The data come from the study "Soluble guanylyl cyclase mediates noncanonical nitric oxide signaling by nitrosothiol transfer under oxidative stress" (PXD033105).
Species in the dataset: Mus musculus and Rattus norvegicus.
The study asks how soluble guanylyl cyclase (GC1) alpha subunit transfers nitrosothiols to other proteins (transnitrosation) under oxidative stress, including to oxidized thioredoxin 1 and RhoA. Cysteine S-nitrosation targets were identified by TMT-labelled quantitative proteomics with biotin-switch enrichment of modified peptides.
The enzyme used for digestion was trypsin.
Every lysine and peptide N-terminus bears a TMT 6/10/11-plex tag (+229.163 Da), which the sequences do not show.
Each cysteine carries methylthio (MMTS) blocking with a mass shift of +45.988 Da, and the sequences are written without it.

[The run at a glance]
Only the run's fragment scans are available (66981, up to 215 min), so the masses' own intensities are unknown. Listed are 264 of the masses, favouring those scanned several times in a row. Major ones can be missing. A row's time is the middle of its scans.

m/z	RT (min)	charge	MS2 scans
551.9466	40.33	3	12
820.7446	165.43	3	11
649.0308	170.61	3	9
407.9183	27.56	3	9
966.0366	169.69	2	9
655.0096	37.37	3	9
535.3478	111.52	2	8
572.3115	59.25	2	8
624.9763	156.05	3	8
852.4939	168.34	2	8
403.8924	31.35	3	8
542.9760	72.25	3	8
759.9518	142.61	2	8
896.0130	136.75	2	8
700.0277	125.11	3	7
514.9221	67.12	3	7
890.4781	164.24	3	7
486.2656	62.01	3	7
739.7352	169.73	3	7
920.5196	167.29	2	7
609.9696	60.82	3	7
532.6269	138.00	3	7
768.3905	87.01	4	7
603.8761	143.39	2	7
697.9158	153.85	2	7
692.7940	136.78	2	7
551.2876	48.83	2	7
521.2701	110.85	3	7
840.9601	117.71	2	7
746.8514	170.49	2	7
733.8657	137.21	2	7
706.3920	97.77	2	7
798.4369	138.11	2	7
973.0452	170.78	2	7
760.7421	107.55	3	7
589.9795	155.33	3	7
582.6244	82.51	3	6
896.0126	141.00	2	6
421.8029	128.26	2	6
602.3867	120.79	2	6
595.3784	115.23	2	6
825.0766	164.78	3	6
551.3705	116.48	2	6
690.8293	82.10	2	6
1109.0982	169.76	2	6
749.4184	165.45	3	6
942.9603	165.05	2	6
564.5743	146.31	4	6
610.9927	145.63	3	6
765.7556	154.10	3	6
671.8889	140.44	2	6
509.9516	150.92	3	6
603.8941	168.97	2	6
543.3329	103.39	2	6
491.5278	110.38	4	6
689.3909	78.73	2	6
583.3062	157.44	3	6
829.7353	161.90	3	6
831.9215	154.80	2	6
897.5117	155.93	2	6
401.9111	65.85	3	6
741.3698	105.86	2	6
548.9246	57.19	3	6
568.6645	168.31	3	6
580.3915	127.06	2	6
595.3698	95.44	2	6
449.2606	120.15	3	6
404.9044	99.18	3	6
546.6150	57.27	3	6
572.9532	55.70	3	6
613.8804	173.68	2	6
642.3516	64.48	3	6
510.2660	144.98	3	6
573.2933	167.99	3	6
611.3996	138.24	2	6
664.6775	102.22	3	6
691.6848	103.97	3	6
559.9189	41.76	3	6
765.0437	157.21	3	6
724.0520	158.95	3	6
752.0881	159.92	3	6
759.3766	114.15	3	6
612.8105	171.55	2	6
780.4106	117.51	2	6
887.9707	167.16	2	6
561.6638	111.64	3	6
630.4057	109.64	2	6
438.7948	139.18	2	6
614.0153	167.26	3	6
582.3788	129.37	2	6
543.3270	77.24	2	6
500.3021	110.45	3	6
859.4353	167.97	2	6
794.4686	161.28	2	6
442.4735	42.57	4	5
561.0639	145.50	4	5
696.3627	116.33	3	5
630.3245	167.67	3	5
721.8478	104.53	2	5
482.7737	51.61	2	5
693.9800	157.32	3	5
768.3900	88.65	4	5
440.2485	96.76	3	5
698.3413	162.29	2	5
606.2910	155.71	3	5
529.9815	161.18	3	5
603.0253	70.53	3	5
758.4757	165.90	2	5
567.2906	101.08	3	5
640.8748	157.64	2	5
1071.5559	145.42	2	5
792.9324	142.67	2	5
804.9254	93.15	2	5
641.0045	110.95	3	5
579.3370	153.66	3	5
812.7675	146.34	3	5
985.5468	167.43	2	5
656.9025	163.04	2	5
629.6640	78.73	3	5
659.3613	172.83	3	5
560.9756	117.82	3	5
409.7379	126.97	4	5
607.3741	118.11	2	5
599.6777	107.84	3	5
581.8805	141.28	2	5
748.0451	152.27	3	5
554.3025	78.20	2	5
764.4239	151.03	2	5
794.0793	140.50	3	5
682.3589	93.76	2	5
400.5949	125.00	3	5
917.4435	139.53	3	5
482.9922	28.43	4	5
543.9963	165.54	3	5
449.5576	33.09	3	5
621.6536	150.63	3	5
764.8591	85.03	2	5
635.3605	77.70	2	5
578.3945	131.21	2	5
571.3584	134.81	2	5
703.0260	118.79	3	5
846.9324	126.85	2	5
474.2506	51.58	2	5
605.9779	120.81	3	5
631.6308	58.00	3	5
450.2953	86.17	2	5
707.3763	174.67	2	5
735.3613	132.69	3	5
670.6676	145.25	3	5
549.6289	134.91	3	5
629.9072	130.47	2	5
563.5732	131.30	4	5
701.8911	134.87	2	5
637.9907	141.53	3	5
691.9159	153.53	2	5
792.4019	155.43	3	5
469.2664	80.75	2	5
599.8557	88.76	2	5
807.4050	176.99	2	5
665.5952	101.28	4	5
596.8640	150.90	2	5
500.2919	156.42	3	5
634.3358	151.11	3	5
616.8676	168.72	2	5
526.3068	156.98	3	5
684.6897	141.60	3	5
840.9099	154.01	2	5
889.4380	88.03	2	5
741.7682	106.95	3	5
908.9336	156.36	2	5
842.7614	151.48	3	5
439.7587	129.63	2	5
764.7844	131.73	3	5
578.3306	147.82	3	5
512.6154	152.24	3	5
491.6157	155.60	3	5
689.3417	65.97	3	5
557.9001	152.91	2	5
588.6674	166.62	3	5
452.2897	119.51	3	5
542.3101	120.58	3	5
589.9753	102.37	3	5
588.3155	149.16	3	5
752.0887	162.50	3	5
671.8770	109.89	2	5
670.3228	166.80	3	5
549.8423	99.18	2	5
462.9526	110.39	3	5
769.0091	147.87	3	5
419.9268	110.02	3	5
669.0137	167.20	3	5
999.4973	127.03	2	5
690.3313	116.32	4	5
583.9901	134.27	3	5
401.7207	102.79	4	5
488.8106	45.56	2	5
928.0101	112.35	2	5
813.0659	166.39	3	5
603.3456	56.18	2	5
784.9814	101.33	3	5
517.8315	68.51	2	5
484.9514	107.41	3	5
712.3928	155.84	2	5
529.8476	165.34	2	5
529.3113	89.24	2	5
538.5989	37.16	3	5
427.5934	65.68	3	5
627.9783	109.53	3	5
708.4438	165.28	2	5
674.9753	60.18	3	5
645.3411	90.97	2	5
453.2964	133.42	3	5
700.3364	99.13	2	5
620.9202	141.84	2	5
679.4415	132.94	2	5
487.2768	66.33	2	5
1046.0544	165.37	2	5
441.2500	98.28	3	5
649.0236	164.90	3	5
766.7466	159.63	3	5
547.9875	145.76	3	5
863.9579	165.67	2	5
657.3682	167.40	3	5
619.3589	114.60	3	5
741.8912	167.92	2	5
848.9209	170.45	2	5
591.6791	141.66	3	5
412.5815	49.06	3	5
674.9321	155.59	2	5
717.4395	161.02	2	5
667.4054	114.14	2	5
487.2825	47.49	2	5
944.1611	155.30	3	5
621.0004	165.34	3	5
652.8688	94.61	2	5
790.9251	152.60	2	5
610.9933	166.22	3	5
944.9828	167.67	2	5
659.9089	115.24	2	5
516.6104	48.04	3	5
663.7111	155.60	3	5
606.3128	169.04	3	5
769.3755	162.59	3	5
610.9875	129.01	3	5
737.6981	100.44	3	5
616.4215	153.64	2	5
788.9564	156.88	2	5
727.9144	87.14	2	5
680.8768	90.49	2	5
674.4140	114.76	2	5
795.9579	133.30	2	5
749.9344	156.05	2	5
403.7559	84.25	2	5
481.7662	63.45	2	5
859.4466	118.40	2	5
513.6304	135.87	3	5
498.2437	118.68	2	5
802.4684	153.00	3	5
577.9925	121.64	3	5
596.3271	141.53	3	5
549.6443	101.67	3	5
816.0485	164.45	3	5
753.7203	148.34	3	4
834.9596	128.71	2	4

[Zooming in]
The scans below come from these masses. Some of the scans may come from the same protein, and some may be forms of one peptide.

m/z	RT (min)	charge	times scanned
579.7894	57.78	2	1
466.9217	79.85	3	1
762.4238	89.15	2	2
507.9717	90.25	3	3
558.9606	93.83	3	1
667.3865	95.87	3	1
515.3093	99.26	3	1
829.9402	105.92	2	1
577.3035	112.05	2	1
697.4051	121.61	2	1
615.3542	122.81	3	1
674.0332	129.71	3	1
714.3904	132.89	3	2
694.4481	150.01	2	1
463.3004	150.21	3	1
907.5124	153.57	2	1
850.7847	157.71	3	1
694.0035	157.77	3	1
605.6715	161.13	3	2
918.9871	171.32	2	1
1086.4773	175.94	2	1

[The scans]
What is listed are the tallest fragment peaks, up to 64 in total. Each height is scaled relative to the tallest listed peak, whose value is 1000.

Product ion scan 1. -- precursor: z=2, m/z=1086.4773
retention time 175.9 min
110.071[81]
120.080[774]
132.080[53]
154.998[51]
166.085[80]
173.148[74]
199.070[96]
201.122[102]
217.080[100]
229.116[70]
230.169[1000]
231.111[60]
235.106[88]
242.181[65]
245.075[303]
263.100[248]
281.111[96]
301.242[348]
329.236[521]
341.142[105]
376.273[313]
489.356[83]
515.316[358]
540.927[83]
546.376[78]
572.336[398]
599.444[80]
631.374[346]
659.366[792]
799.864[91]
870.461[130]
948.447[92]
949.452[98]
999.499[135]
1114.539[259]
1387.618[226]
What each peak is: 166.085 (y1); 281.111 (y2); 329.236 (b1); 515.316 (b2); 572.336 (b3); 659.366 (b4); 870.461 (b7); 999.499 (b8); 1114.539 (b9); 1387.618 (b12); 263.100 (y2-H2O); 301.242 (a1); 631.374 (a4); 199.070 (DT-H2O internal); 201.122 (DL-CO internal); 217.080 (DT internal); 229.116 (DL internal); 245.075 (ED internal); 341.142 (PGGE internal); 120.080 (Imm-F); 230.169 (tag ion)
Top hit: VWGSPGGEDTGDLDEFDF [high, 99%]

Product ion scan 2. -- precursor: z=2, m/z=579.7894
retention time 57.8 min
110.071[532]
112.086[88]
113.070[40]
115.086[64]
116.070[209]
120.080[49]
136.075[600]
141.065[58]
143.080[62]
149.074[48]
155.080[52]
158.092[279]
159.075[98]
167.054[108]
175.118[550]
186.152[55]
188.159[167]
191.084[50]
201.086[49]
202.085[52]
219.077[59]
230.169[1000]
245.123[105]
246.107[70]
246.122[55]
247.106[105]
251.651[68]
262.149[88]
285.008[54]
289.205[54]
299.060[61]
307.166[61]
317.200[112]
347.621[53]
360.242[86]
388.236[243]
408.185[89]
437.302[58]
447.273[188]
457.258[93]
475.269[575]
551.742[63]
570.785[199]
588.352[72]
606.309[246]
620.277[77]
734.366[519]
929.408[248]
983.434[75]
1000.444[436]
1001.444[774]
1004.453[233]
What each peak is: 175.118 (y1); 262.149 (y2); 317.200 (b1); 388.236 (b2); 475.269 (b3); 606.309 (b4); 734.366 (b5); 158.092 (y1-NH3); 245.123 (y2-NH3); 408.185 (y3-NH3); 457.258 (b3-H2O); 289.205 (a1); 360.242 (a2); 447.273 (a3); 570.785 (precursor-H2O(2+)); 141.065 (AS-H2O internal); 159.075 (AS internal); 191.084 (SM-CO internal); 219.077 (SM internal); 112.086 (Imm-R-NH3); 136.075 (Imm-Y); 230.169 (tag ion)
Top hit: SASMQYSR [high, 99%]

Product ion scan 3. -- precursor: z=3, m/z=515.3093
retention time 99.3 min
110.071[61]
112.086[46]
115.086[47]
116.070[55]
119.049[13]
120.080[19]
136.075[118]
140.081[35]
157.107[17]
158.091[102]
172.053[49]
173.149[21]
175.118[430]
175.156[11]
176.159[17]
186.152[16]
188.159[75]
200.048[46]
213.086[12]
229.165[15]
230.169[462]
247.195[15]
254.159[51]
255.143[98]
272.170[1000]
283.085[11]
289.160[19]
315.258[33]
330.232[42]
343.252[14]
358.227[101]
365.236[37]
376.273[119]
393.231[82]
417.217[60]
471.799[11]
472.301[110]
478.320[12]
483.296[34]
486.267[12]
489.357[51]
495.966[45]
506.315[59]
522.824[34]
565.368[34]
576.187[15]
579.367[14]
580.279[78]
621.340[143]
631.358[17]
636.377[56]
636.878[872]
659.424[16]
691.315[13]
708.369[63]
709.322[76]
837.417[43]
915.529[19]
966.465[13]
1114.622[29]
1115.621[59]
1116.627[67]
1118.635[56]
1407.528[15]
What each peak is: 175.118 (y1); 272.170 (y2); 358.227 (b1); 472.301 (b4(2+)); 522.824 (b5(2+)); 579.367 (b6(2+)); 636.878 (b7(2+)); 157.107 (y1-H2O); 158.091 (y1-NH3); 254.159 (y2-H2O); 255.143 (y2-NH3); 330.232 (a1); 213.086 (DP internal); 112.086 (Imm-R-NH3); 230.169 (tag ion)
Top hit: QLKDTLDPR [fairly high, 85%]

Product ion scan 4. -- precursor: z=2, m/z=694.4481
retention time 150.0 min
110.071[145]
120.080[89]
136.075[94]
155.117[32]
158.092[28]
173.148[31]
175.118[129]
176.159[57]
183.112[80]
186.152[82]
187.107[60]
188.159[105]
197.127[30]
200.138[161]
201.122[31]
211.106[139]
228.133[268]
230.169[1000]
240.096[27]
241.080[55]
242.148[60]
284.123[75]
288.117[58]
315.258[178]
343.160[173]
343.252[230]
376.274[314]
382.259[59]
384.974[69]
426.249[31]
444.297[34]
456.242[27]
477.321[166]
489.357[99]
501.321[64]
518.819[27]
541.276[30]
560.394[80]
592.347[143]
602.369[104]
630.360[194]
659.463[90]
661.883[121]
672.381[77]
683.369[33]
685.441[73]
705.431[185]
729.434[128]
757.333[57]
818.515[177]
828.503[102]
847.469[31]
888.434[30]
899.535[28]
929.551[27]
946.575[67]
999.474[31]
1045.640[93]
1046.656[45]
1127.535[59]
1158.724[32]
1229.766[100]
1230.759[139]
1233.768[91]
What each peak is: 376.274 (y1); 489.357 (y2); 560.394 (y3); 659.463 (y4); 1045.640 (y8); 343.252 (b1); 444.297 (b2); 501.321 (b3); 630.360 (b4); 729.434 (b5); 828.503 (b6); 899.535 (b7); 315.258 (a1); 602.369 (a4); 685.441 (precursor-H2O(2+)); 288.117 (TGE internal); 230.169 (tag ion)
Top hit: LTGEVVALK [high, 99%]

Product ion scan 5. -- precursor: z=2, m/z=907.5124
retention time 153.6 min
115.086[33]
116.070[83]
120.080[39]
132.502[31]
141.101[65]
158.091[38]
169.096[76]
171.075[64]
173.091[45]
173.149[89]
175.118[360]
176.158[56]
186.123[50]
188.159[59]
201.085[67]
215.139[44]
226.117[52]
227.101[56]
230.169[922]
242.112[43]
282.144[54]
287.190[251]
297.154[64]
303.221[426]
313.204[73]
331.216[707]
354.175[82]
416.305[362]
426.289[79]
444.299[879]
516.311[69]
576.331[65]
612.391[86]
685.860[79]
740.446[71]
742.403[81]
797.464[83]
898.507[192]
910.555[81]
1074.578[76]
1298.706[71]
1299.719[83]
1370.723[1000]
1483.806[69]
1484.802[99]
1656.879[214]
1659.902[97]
What each peak is: 175.118 (y1); 516.311 (y4); 1074.578 (y10); 1370.723 (y13); 685.860 (y13(2+)); 1483.806 (y14); 742.403 (y14(2+)); 331.216 (b1); 444.299 (b2); 612.391 (b4); 740.446 (b5); 797.464 (b6); 910.555 (b7); 1298.706 (b11); 158.091 (y1-NH3); 426.289 (b2-H2O); 303.221 (a1); 416.305 (a2); 898.507 (precursor-H2O(2+)); 141.101 (PA-CO internal); 169.096 (PA internal); 173.091 (TA internal); 201.085 (AE internal); 297.154 (PAQ internal); 354.175 (PAQG internal); 230.169 (tag ion); 1299.719 (b11 isotope); 1484.802 (y14 isotope)
Top hit: TLPAQGLSTAEVLER [high, 99%]

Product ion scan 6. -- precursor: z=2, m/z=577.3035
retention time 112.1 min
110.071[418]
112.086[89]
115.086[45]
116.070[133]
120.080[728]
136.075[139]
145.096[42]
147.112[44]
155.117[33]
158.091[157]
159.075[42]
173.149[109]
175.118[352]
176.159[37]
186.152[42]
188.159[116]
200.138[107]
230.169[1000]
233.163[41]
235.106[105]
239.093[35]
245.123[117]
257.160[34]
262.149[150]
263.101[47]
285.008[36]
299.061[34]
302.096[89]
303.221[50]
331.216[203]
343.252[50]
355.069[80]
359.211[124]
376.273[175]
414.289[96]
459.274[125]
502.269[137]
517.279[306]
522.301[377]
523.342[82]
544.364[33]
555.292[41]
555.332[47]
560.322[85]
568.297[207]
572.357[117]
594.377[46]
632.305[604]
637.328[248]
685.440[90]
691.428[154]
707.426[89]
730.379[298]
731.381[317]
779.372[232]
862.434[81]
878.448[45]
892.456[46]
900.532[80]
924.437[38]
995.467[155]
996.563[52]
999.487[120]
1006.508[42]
What each peak is: 175.118 (y1); 262.149 (y2); 522.301 (y4); 637.328 (y5); 331.216 (b1); 517.279 (b3); 632.305 (b4); 779.372 (b5); 892.456 (b6); 158.091 (y1-NH3); 245.123 (y2-NH3); 303.221 (a1); 568.297 (precursor-H2O(2+)); 235.106 (DF-CO internal); 263.101 (DF internal); 302.096 (ADD internal); 112.086 (Imm-R-NH3); 120.080 (Imm-F); 230.169 (tag ion)
Top hit: TADDFLSR [high, 99%]

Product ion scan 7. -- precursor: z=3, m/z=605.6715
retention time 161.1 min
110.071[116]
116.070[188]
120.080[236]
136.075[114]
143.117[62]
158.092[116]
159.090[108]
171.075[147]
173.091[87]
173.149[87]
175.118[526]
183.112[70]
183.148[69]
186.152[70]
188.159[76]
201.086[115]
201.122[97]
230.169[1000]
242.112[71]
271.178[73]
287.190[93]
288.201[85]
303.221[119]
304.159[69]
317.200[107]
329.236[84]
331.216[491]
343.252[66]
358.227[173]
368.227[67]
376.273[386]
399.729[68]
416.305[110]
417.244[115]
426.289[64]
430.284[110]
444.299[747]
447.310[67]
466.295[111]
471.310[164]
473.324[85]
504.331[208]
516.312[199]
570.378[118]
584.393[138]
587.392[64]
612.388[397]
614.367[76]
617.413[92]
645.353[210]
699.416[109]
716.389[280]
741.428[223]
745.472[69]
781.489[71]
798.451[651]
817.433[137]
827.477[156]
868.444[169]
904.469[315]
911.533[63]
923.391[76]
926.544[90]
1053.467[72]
Compared with scan 5, this peptide measures about 0.98 Da heavier. Recurring here: scan 5's b1, b2, b4, y1 and y4. Moved by the same mass: scan 5's b5 to 741.428, b6 to 798.451, b7 to 911.533.
What each peak is: 175.118 (y1); 304.159 (y2); 417.244 (y3); 516.312 (y4); 645.353 (y5); 716.389 (y6); 817.433 (y7); 904.469 (y8); 331.216 (b1); 444.299 (b2); 612.388 (b4); 741.428 (b5); 798.451 (b6); 911.533 (b7); 158.092 (y1-NH3); 426.289 (b2-H2O); 303.221 (a1); 416.305 (a2); 584.393 (a4); 173.091 (TA internal); 183.112 (LS-H2O internal); 201.086 (AQ[+0.9840] internal); 201.122 (LS internal); 230.169 (tag ion)
Top hit: TLPAQ[+0.9840]GLSTAEVLER [high, 99%]

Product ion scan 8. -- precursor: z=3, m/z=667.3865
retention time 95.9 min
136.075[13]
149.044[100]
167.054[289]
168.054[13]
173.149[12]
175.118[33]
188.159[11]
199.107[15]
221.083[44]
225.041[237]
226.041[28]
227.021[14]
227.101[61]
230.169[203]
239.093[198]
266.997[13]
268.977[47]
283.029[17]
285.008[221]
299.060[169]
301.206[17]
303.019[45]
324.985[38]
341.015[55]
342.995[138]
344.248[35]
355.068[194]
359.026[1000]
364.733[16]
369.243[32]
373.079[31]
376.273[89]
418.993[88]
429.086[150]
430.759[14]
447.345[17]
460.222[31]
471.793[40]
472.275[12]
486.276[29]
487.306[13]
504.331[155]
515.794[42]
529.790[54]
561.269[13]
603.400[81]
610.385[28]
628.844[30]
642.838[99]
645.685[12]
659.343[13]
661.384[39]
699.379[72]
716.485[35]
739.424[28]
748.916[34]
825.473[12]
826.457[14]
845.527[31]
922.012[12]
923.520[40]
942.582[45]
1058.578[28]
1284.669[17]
What each peak is: 376.273 (y1); 504.331 (y2); 603.400 (y3); 716.485 (y4); 845.527 (y5); 942.582 (y6); 471.793 (y6(2+)); 486.276 (b6(2+)); 1058.578 (b7); 529.790 (b7(2+)); 1284.669 (b9); 642.838 (b9(2+)); 699.379 (b10(2+)); 748.916 (b11(2+)); 487.306 (y2-NH3); 610.385 (b3-NH3); 739.424 (b4-NH3); 825.473 (b5-H2O); 826.457 (b5-NH3); 661.384 (precursor-H2O(3+)); 230.169 (tag ion)
Top hit: RLQESQSPELVQK [high, 99%]

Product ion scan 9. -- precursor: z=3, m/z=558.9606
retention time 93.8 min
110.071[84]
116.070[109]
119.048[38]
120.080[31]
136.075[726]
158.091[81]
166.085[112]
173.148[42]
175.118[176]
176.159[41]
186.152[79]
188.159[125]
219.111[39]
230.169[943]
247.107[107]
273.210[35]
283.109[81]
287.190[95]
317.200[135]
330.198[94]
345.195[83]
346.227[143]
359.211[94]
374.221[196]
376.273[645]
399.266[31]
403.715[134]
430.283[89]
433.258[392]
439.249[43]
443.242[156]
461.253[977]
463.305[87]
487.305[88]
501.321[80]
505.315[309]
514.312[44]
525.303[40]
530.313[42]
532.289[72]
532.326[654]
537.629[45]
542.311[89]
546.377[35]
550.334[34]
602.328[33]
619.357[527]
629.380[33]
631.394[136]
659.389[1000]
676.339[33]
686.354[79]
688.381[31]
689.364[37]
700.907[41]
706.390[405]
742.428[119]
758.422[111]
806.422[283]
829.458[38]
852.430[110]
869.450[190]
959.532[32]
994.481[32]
What each peak is: 376.273 (y1); 505.315 (y2); 619.357 (y3); 706.390 (y4); 869.450 (y5); 287.190 (b1); 374.221 (b2); 461.253 (b3); 659.389 (b5); 806.422 (b6); 487.305 (y2-H2O); 602.328 (y3-NH3); 688.381 (y4-H2O); 689.364 (y4-NH3); 852.430 (y5-NH3); 443.242 (b3-H2O); 542.311 (b4-H2O); 742.428 (b6-CH4SO); 346.227 (a2); 433.258 (a3); 631.394 (a5); 537.629 (precursor-CH4SO(3+)); 136.075 (Imm-Y); 230.169 (tag ion)
Top hit: GSSVVM[+15.9949]YSNEK [high, 99%]

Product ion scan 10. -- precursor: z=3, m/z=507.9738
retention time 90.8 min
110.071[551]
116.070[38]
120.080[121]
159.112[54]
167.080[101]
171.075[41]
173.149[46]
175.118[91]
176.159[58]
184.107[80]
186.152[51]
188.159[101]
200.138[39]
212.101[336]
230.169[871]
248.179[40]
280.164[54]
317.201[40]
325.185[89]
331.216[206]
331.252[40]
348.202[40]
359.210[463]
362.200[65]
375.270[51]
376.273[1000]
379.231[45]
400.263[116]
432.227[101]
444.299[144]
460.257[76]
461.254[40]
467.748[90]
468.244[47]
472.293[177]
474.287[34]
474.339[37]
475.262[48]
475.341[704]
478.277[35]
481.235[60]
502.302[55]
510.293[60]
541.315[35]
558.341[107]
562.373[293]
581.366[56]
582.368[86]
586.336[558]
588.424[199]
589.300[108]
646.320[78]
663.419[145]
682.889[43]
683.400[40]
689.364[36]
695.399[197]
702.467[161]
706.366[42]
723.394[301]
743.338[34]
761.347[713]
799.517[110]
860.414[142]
What each peak is: 376.273 (y1); 475.341 (y2); 588.424 (y3); 702.467 (y4); 799.517 (y5); 400.263 (y5(2+)); 359.210 (b1); 472.293 (b2); 586.336 (b3); 723.394 (b4); 362.200 (b4(2+)); 467.748 (b6(2+)); 706.366 (b4-NH3); 331.216 (a1); 444.299 (a2); 558.341 (a3); 695.399 (a4); 502.302 (precursor-NH3(3+)); 184.107 (PN-CO internal); 212.101 (PN internal); 325.185 (PNI internal); 110.071 (Imm-H); 230.169 (tag ion)
Top hit: ELNHPNIVK [high, 99%]

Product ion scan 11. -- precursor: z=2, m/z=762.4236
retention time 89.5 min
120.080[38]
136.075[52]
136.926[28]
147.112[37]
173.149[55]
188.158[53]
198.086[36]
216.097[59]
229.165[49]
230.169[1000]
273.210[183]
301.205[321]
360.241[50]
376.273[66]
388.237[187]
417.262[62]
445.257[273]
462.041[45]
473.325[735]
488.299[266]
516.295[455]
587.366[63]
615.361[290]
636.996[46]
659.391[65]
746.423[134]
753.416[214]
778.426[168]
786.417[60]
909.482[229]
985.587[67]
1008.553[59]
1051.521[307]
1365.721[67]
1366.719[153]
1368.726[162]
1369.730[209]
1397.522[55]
What each peak is: 376.273 (y1); 473.325 (y2); 659.391 (y4); 746.423 (y5); 909.482 (y6); 1008.553 (y7); 301.205 (b1); 388.237 (b2); 445.257 (b3); 516.295 (b4); 615.361 (b5); 778.426 (b6); 1051.521 (b9); 273.210 (a1); 360.241 (a2); 417.262 (a3); 488.299 (a4); 587.366 (a5); 753.416 (precursor-H2O(2+)); 198.086 (SGA-H2O internal); 216.097 (SGA internal); 136.075 (Imm-Y); 230.169 (tag ion)
Top hit: ASGAVYSGEPK [high, 99%]

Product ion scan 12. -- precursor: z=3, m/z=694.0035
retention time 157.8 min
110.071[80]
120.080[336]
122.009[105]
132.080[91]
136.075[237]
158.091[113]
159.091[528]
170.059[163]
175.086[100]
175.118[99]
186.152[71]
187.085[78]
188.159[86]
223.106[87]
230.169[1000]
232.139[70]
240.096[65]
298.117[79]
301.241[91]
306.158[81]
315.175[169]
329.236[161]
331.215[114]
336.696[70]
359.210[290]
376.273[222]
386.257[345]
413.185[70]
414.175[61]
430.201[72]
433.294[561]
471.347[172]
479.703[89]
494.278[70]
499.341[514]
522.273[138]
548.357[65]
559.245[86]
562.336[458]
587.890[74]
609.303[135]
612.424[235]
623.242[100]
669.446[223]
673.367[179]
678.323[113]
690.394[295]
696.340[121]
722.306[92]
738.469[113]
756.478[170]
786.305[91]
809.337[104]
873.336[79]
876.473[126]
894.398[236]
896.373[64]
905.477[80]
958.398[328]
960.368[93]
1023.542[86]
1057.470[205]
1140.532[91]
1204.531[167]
What each peak is: 376.273 (y1); 433.294 (y2); 562.336 (y3); 690.394 (y4); 876.473 (y5); 1023.542 (y6); 359.210 (b1); 522.273 (b2); 609.303 (b3); 696.340 (b4); 958.398 (b6); 1057.470 (b7); 1204.531 (b8); 673.367 (y4-NH3); 336.696 (y4-H2O(2+)); 678.323 (b4-H2O); 894.398 (b6-CH4SO); 1140.532 (b8-CH4SO); 331.215 (a1); 494.278 (a2); 120.080 (Imm-F); 136.075 (Imm-Y); 159.091 (Imm-W); 230.169 (tag ion)
Top hit: EYSSM[+15.9949]DVFWQEGK [high, 99%]
Probable second peptide in the scan: VGLIGSCTNSSYEDM[+15.9949]GR/3 at m/z 693.98, with 175.118 (y1); 232.139 (y2); 386.257 (b2); 499.341 (b3); 612.424 (b4); 623.242 (y5); 669.446 (b5); 756.478 (b6); 786.305 (y6); 873.336 (y7); 905.477 (b7); 960.368 (y8)

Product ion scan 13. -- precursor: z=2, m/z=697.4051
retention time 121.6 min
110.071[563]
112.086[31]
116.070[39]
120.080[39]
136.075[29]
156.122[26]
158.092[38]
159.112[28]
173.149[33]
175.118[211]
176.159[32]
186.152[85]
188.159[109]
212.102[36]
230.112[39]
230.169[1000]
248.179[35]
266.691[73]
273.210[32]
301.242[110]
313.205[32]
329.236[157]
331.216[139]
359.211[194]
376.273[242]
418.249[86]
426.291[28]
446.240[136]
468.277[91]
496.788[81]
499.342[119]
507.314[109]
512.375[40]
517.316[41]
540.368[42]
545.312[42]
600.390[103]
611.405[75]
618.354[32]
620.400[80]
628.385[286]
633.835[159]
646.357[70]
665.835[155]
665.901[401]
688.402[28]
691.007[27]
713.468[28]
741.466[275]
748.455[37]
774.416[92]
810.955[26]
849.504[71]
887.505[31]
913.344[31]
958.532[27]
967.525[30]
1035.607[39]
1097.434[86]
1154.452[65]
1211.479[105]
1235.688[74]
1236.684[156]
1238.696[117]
What each peak is: 376.273 (y1); 507.314 (y2); 620.400 (y3); 748.455 (y4); 849.504 (y5); 1035.607 (y7); 359.211 (b1); 446.240 (b2); 545.312 (b3); 646.357 (b4); 774.416 (b5); 887.505 (b6); 331.216 (a1); 418.249 (a2); 517.316 (a3); 688.402 (precursor-H2O(2+)); 230.169 (tag ion)
Top hit: ESVTQIMK [high, 99%]

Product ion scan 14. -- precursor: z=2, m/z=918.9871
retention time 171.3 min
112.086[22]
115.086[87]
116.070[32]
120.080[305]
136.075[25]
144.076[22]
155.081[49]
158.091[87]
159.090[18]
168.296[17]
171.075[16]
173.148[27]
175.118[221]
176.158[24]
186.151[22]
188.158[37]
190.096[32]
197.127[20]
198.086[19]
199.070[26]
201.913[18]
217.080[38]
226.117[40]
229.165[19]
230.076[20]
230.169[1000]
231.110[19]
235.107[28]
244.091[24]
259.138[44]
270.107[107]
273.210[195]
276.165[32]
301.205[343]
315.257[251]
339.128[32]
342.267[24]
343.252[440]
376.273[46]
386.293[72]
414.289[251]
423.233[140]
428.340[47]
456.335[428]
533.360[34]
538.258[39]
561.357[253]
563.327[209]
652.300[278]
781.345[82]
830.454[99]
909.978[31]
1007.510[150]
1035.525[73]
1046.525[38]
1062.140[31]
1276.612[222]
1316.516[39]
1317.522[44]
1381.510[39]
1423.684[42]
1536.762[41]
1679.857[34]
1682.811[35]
What each peak is: 175.118 (y1); 563.327 (y4); 1007.510 (y8); 1276.612 (y11); 1423.684 (y12); 1536.762 (y13); 301.205 (b1); 414.289 (b2); 561.357 (b3); 830.454 (b6); 1046.525 (b8); 158.091 (y1-NH3); 273.210 (a1); 386.293 (a2); 533.360 (a3); 909.978 (precursor-H2O(2+)); 270.107 (PGD internal); 112.086 (Imm-R-NH3); 120.080 (Imm-F); 230.169 (tag ion)
Top hit: ALFPGDSEIDQLFR [high, 99%]

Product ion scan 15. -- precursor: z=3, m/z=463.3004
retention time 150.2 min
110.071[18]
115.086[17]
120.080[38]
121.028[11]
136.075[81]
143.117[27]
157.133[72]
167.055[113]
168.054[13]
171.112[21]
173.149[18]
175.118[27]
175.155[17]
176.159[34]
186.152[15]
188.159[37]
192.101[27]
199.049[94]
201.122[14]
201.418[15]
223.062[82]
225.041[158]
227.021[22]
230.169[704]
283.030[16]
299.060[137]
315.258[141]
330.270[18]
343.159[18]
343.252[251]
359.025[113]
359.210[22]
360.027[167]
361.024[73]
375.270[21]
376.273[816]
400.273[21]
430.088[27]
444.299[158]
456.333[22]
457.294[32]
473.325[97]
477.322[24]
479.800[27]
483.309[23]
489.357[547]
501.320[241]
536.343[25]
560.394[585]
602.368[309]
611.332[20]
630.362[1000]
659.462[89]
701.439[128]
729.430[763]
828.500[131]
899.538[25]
The same neutral mass as scan 4, in a different charge state and at about the same time. Recurring here: that scan's b4, b5, b6, b7, y1, y2, y3 and y4.
What each peak is: 376.273 (y1); 489.357 (y2); 560.394 (y3); 659.462 (y4); 343.252 (b1); 444.299 (b2); 501.320 (b3); 630.362 (b4); 729.430 (b5); 828.500 (b6); 899.538 (b7); 483.309 (b3-H2O); 315.258 (a1); 473.325 (a3); 602.368 (a4); 701.439 (a5); 457.294 (precursor-H2O(3+)); 143.117 (VA-CO internal); 171.112 (VA internal); 230.169 (tag ion)
Top hit: LTGEVVALK [high, 99%]

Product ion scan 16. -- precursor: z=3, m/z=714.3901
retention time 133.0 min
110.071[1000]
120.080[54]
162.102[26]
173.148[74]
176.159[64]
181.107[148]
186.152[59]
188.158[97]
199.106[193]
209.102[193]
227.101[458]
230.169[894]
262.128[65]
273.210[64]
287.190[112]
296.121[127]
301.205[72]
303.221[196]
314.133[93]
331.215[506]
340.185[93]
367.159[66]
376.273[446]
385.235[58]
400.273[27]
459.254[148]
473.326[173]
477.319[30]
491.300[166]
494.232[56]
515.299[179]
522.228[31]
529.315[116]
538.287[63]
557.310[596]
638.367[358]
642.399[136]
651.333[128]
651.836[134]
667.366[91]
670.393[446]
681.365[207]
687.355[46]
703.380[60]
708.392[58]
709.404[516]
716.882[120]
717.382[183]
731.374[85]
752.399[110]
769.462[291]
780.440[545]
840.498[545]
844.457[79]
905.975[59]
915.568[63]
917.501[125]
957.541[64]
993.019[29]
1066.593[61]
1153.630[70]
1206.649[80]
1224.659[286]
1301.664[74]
What each peak is: 376.273 (y1); 491.300 (y2); 638.367 (y3); 709.404 (y4); 780.440 (y5); 917.501 (y6); 459.254 (y6(2+)); 538.287 (y8(2+)); 1301.664 (y10); 651.333 (y10(2+)); 905.975 (y15(2+)); 331.215 (b1); 557.310 (b3); 670.393 (b4); 769.462 (b5); 840.498 (b6); 1066.593 (b8); 1153.630 (b9); 1224.659 (b10); 681.365 (b11(2+)); 716.882 (b12(2+)); 752.399 (b13(2+)); 1206.649 (b10-H2O); 303.221 (a1); 400.273 (a2); 529.315 (a3); 642.399 (a4); 708.392 (precursor-H2O(3+)); 181.107 (AH-CO internal); 199.106 (PE-CO internal); 209.102 (AH internal); 227.101 (PE internal); 296.121 (PES-H2O internal); 314.133 (PES internal); 340.185 (PEI internal); 522.228 (PESAH internal); 110.071 (Imm-H); 120.080 (Imm-F); 230.169 (tag ion); 651.836 (y10(2+) isotope); 717.382 (b12(2+) isotope)
Top hit: TPEIVAPESAHAAFDK [high, 99%]

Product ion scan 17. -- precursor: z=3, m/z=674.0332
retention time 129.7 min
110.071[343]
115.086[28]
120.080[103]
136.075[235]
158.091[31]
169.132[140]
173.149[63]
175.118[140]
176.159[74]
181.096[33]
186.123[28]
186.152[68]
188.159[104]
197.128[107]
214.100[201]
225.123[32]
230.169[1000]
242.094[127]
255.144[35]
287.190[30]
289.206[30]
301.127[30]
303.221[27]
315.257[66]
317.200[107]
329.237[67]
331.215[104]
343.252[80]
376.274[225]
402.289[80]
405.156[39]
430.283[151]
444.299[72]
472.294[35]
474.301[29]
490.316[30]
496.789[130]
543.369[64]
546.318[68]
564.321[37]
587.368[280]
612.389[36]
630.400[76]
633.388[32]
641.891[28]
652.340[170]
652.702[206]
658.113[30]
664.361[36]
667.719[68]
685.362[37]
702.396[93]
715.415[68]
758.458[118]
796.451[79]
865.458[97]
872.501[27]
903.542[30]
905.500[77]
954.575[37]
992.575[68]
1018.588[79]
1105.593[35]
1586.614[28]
What each peak is: 376.274 (y1); 490.316 (y2); 587.368 (y3); 702.396 (y4); 865.458 (y5); 317.200 (b1); 430.283 (b2); 543.369 (b3); 630.400 (b4); 758.458 (b5); 905.500 (b6); 612.389 (b4-H2O); 954.575 (b7-CH4SO); 289.206 (a1); 402.289 (a2); 652.702 (precursor-CH4SO(3+)); 110.071 (Imm-H); 136.075 (Imm-Y); 230.169 (tag ion)
Top hit: SLLSQM[+15.9949]LHYDPNK [high, 99%]

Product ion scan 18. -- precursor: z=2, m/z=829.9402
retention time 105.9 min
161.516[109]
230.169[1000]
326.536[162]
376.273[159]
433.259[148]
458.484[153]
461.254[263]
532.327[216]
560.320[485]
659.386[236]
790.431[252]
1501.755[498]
Against scan 9, this peptide measures about 15.99 Da lighter. Recurring here: scan 9's b3, b5 and y1. Moved by the same mass: scan 9's b6 to 790.431.
What each peak is: 376.273 (y1); 461.254 (b3); 560.320 (b4); 659.386 (b5); 790.431 (b6); 433.259 (a3); 532.327 (a4); 230.169 (tag ion)
Top hit: GSSVVMYSNEK [high, 99%]

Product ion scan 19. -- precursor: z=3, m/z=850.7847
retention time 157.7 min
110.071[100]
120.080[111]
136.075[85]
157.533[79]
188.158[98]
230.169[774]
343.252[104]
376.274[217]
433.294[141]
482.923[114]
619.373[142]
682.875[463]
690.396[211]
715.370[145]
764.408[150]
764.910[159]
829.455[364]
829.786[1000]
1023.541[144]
Against scan 12, the neutral mass is about 470.34 Da heavier. The peaks in common include scan 12's y1, y2, y4 and y6.
What each peak is: 376.274 (y1); 433.294 (y2); 690.396 (y4); 1023.541 (y6); 343.252 (b1); 764.408 (b9(2+)); 829.455 (precursor-CH4SO(3+)); 120.080 (Imm-F); 136.075 (Imm-Y); 230.169 (tag ion); 764.910 (b9(2+) isotope); 829.786 (precursor-CH4SO(3+) isotope)
Top hit: LKEYSSM[+15.9949]DVFWQEGK [fairly high, 90%]

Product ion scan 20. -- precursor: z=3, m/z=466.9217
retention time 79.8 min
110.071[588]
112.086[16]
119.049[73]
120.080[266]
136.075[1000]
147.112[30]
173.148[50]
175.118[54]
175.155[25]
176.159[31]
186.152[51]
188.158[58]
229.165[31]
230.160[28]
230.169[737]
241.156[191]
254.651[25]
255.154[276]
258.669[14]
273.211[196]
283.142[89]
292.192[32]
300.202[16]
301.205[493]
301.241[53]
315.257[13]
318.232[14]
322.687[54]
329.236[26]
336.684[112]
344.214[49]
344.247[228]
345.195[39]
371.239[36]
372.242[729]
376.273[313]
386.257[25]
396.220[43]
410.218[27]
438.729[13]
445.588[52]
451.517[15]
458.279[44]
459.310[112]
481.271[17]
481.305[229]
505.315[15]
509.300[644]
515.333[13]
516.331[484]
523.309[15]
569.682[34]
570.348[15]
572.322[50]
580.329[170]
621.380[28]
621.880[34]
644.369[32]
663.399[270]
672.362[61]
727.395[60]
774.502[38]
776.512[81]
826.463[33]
What each peak is: 376.273 (y1); 523.309 (y2); 580.329 (y3); 727.395 (y4); 301.205 (b1); 372.242 (b2); 509.300 (b3); 255.154 (b3(2+)); 672.362 (b4); 336.684 (b4(2+)); 410.218 (b5(2+)); 438.729 (b6(2+)); 459.310 (y2-CH4SO); 516.331 (y3-CH4SO); 663.399 (y4-CH4SO); 826.463 (y5-CH4SO); 273.211 (a1); 344.247 (a2); 481.305 (a3); 644.369 (a4); 445.588 (precursor-CH4SO(3+)); 110.071 (Imm-H); 120.080 (Imm-F); 136.075 (Imm-Y); 230.169 (tag ion)
Top hit: AAHYFGM[+15.9949]K [high, 99%]

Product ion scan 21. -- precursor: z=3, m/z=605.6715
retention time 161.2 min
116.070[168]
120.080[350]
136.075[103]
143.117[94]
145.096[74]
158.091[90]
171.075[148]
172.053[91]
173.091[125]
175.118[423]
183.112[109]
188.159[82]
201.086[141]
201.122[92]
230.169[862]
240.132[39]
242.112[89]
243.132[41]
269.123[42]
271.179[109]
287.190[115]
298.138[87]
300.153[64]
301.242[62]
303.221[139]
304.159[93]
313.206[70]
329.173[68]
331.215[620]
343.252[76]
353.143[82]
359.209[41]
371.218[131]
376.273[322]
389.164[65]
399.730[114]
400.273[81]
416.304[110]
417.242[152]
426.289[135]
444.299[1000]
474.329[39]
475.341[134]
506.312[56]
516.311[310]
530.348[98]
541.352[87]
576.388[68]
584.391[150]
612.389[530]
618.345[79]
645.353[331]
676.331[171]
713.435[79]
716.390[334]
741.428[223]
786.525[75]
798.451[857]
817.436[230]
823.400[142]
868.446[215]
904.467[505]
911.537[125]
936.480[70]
The same precursor as scan 7 and at about the same time. Shared peaks include scan 7's y1, y2, y3, y4, y5, y6, y7 and y8.
What each peak is: 175.118 (y1); 304.159 (y2); 417.242 (y3); 516.311 (y4); 645.353 (y5); 716.390 (y6); 817.436 (y7); 904.467 (y8); 331.215 (b1); 444.299 (b2); 541.352 (b3); 612.389 (b4); 741.428 (b5); 798.451 (b6); 911.537 (b7); 158.091 (y1-NH3); 426.289 (b2-H2O); 303.221 (a1); 416.304 (a2); 584.391 (a4); 713.435 (a5); 145.096 (TA-CO internal); 173.091 (TA internal); 183.112 (LS-H2O internal); 201.086 (AQ[+0.9840] internal); 201.122 (LS internal); 243.132 (LE internal); 298.138 (PAQ[+0.9840] internal); 300.153 (Q[+0.9840]GL internal); 389.164 (STAE internal); 230.169 (tag ion)
Top hit: TLPAQ[+0.9840]GLSTAEVLER [high, 99%]

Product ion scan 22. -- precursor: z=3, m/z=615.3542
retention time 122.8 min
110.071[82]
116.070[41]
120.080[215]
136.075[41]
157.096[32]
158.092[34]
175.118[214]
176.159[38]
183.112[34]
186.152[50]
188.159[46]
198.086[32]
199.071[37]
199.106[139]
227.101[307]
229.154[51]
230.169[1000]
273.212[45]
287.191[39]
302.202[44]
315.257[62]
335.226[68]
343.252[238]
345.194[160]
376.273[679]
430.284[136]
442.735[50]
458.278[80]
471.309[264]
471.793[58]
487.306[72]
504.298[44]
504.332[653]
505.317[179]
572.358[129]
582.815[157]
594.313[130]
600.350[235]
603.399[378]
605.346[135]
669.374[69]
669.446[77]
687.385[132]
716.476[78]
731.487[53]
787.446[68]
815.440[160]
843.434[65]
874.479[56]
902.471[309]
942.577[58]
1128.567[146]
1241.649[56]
Against scan 8, the neutral mass is about 156.10 Da lighter. Shared peaks include that scan's y1, y2, y3, y4, y6 and y6(2+). Shifted by that mass: that scan's b7 to 902.471 (b6 here), b9 to 1128.567 (b8 here).
What each peak is: 376.273 (y1); 504.332 (y2); 603.399 (y3); 302.202 (y3(2+)); 716.476 (y4); 942.577 (y6); 471.793 (y6(2+)); 343.252 (b1); 471.309 (b2); 600.350 (b3); 687.385 (b4); 815.440 (b5); 902.471 (b6); 1128.567 (b8); 1241.649 (b9); 487.306 (y2-NH3); 669.374 (b4-H2O); 315.257 (a1); 572.358 (a3); 787.446 (a5); 874.479 (a6); 199.106 (PE-CO internal); 227.101 (PE internal); 230.169 (tag ion)
Top hit: LQESQSPELVQK [high, 99%]

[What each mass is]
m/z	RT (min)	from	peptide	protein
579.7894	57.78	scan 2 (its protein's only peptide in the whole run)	SASMQYSR	Bst1 (rests on one peptide)
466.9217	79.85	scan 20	AAHYFGM[+15.9949]K	Sgpl1
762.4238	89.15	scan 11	ASGAVYSGEPK	Sgpl1
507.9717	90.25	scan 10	ELNHPNIVK	Cdk2
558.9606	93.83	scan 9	GSSVVM[+15.9949]YSNEK	Sgpl1
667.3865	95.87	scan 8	RLQESQSPELVQK	Os9
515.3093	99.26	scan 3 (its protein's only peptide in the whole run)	QLKDTLDPR	Ldhd (rests on one peptide)
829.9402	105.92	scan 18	GSSVVMYSNEK	Sgpl1
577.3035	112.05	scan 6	TADDFLSR	Ccnh
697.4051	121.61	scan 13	ESVTQIMK	Sgpl1
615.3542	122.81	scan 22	LQESQSPELVQK	Os9
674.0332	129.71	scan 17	SLLSQM[+15.9949]LHYDPNK	Cdk2
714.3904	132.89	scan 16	TPEIVAPESAHAAFDK	Sgpl1
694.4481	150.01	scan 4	LTGEVVALK	Cdk2
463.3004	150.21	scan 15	LTGEVVALK	Cdk2
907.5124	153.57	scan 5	TLPAQGLSTAEVLER	Sgpl1
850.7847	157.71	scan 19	LKEYSSM[+15.9949]DVFWQEGK	Sgpl1
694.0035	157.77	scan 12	EYSSM[+15.9949]DVFWQEGK	Sgpl1
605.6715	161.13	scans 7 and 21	TLPAQ[+0.9840]GLSTAEVLER	Sgpl1
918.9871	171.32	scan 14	ALFPGDSEIDQLFR	Cdk2 (or a close relative)
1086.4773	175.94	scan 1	VWGSPGGEDTGDLDEFDF	Os9

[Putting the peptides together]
- Scans 1, 8 and 22: 3 peptides of Protein OS-9 (Os9, Q5RKH6, Rattus norvegicus). These scans cover residues 502-514 and 649-666 of its 666 residues.
- Scans 4, 10, 14, 15 and 17: 4 peptides of Cyclin-dependent kinase 2 (Cdk2, Q63699, Rattus norvegicus). These scans cover residues 25-33, 57-65, 201-214 and 261-273 of its 298 residues. 1 of the peptides could also come from a close relative.
- Scans 5, 7, 9, 11, 12, 13, 16, 18, 19, 20 and 21: 8 peptides of Sphingosine-1-phosphate lyase 1 (Sgpl1, Q8CHN6, Rattus norvegicus). These scans cover residues 115-155, 232-255, 360-370 and 506-513 of its 568 residues.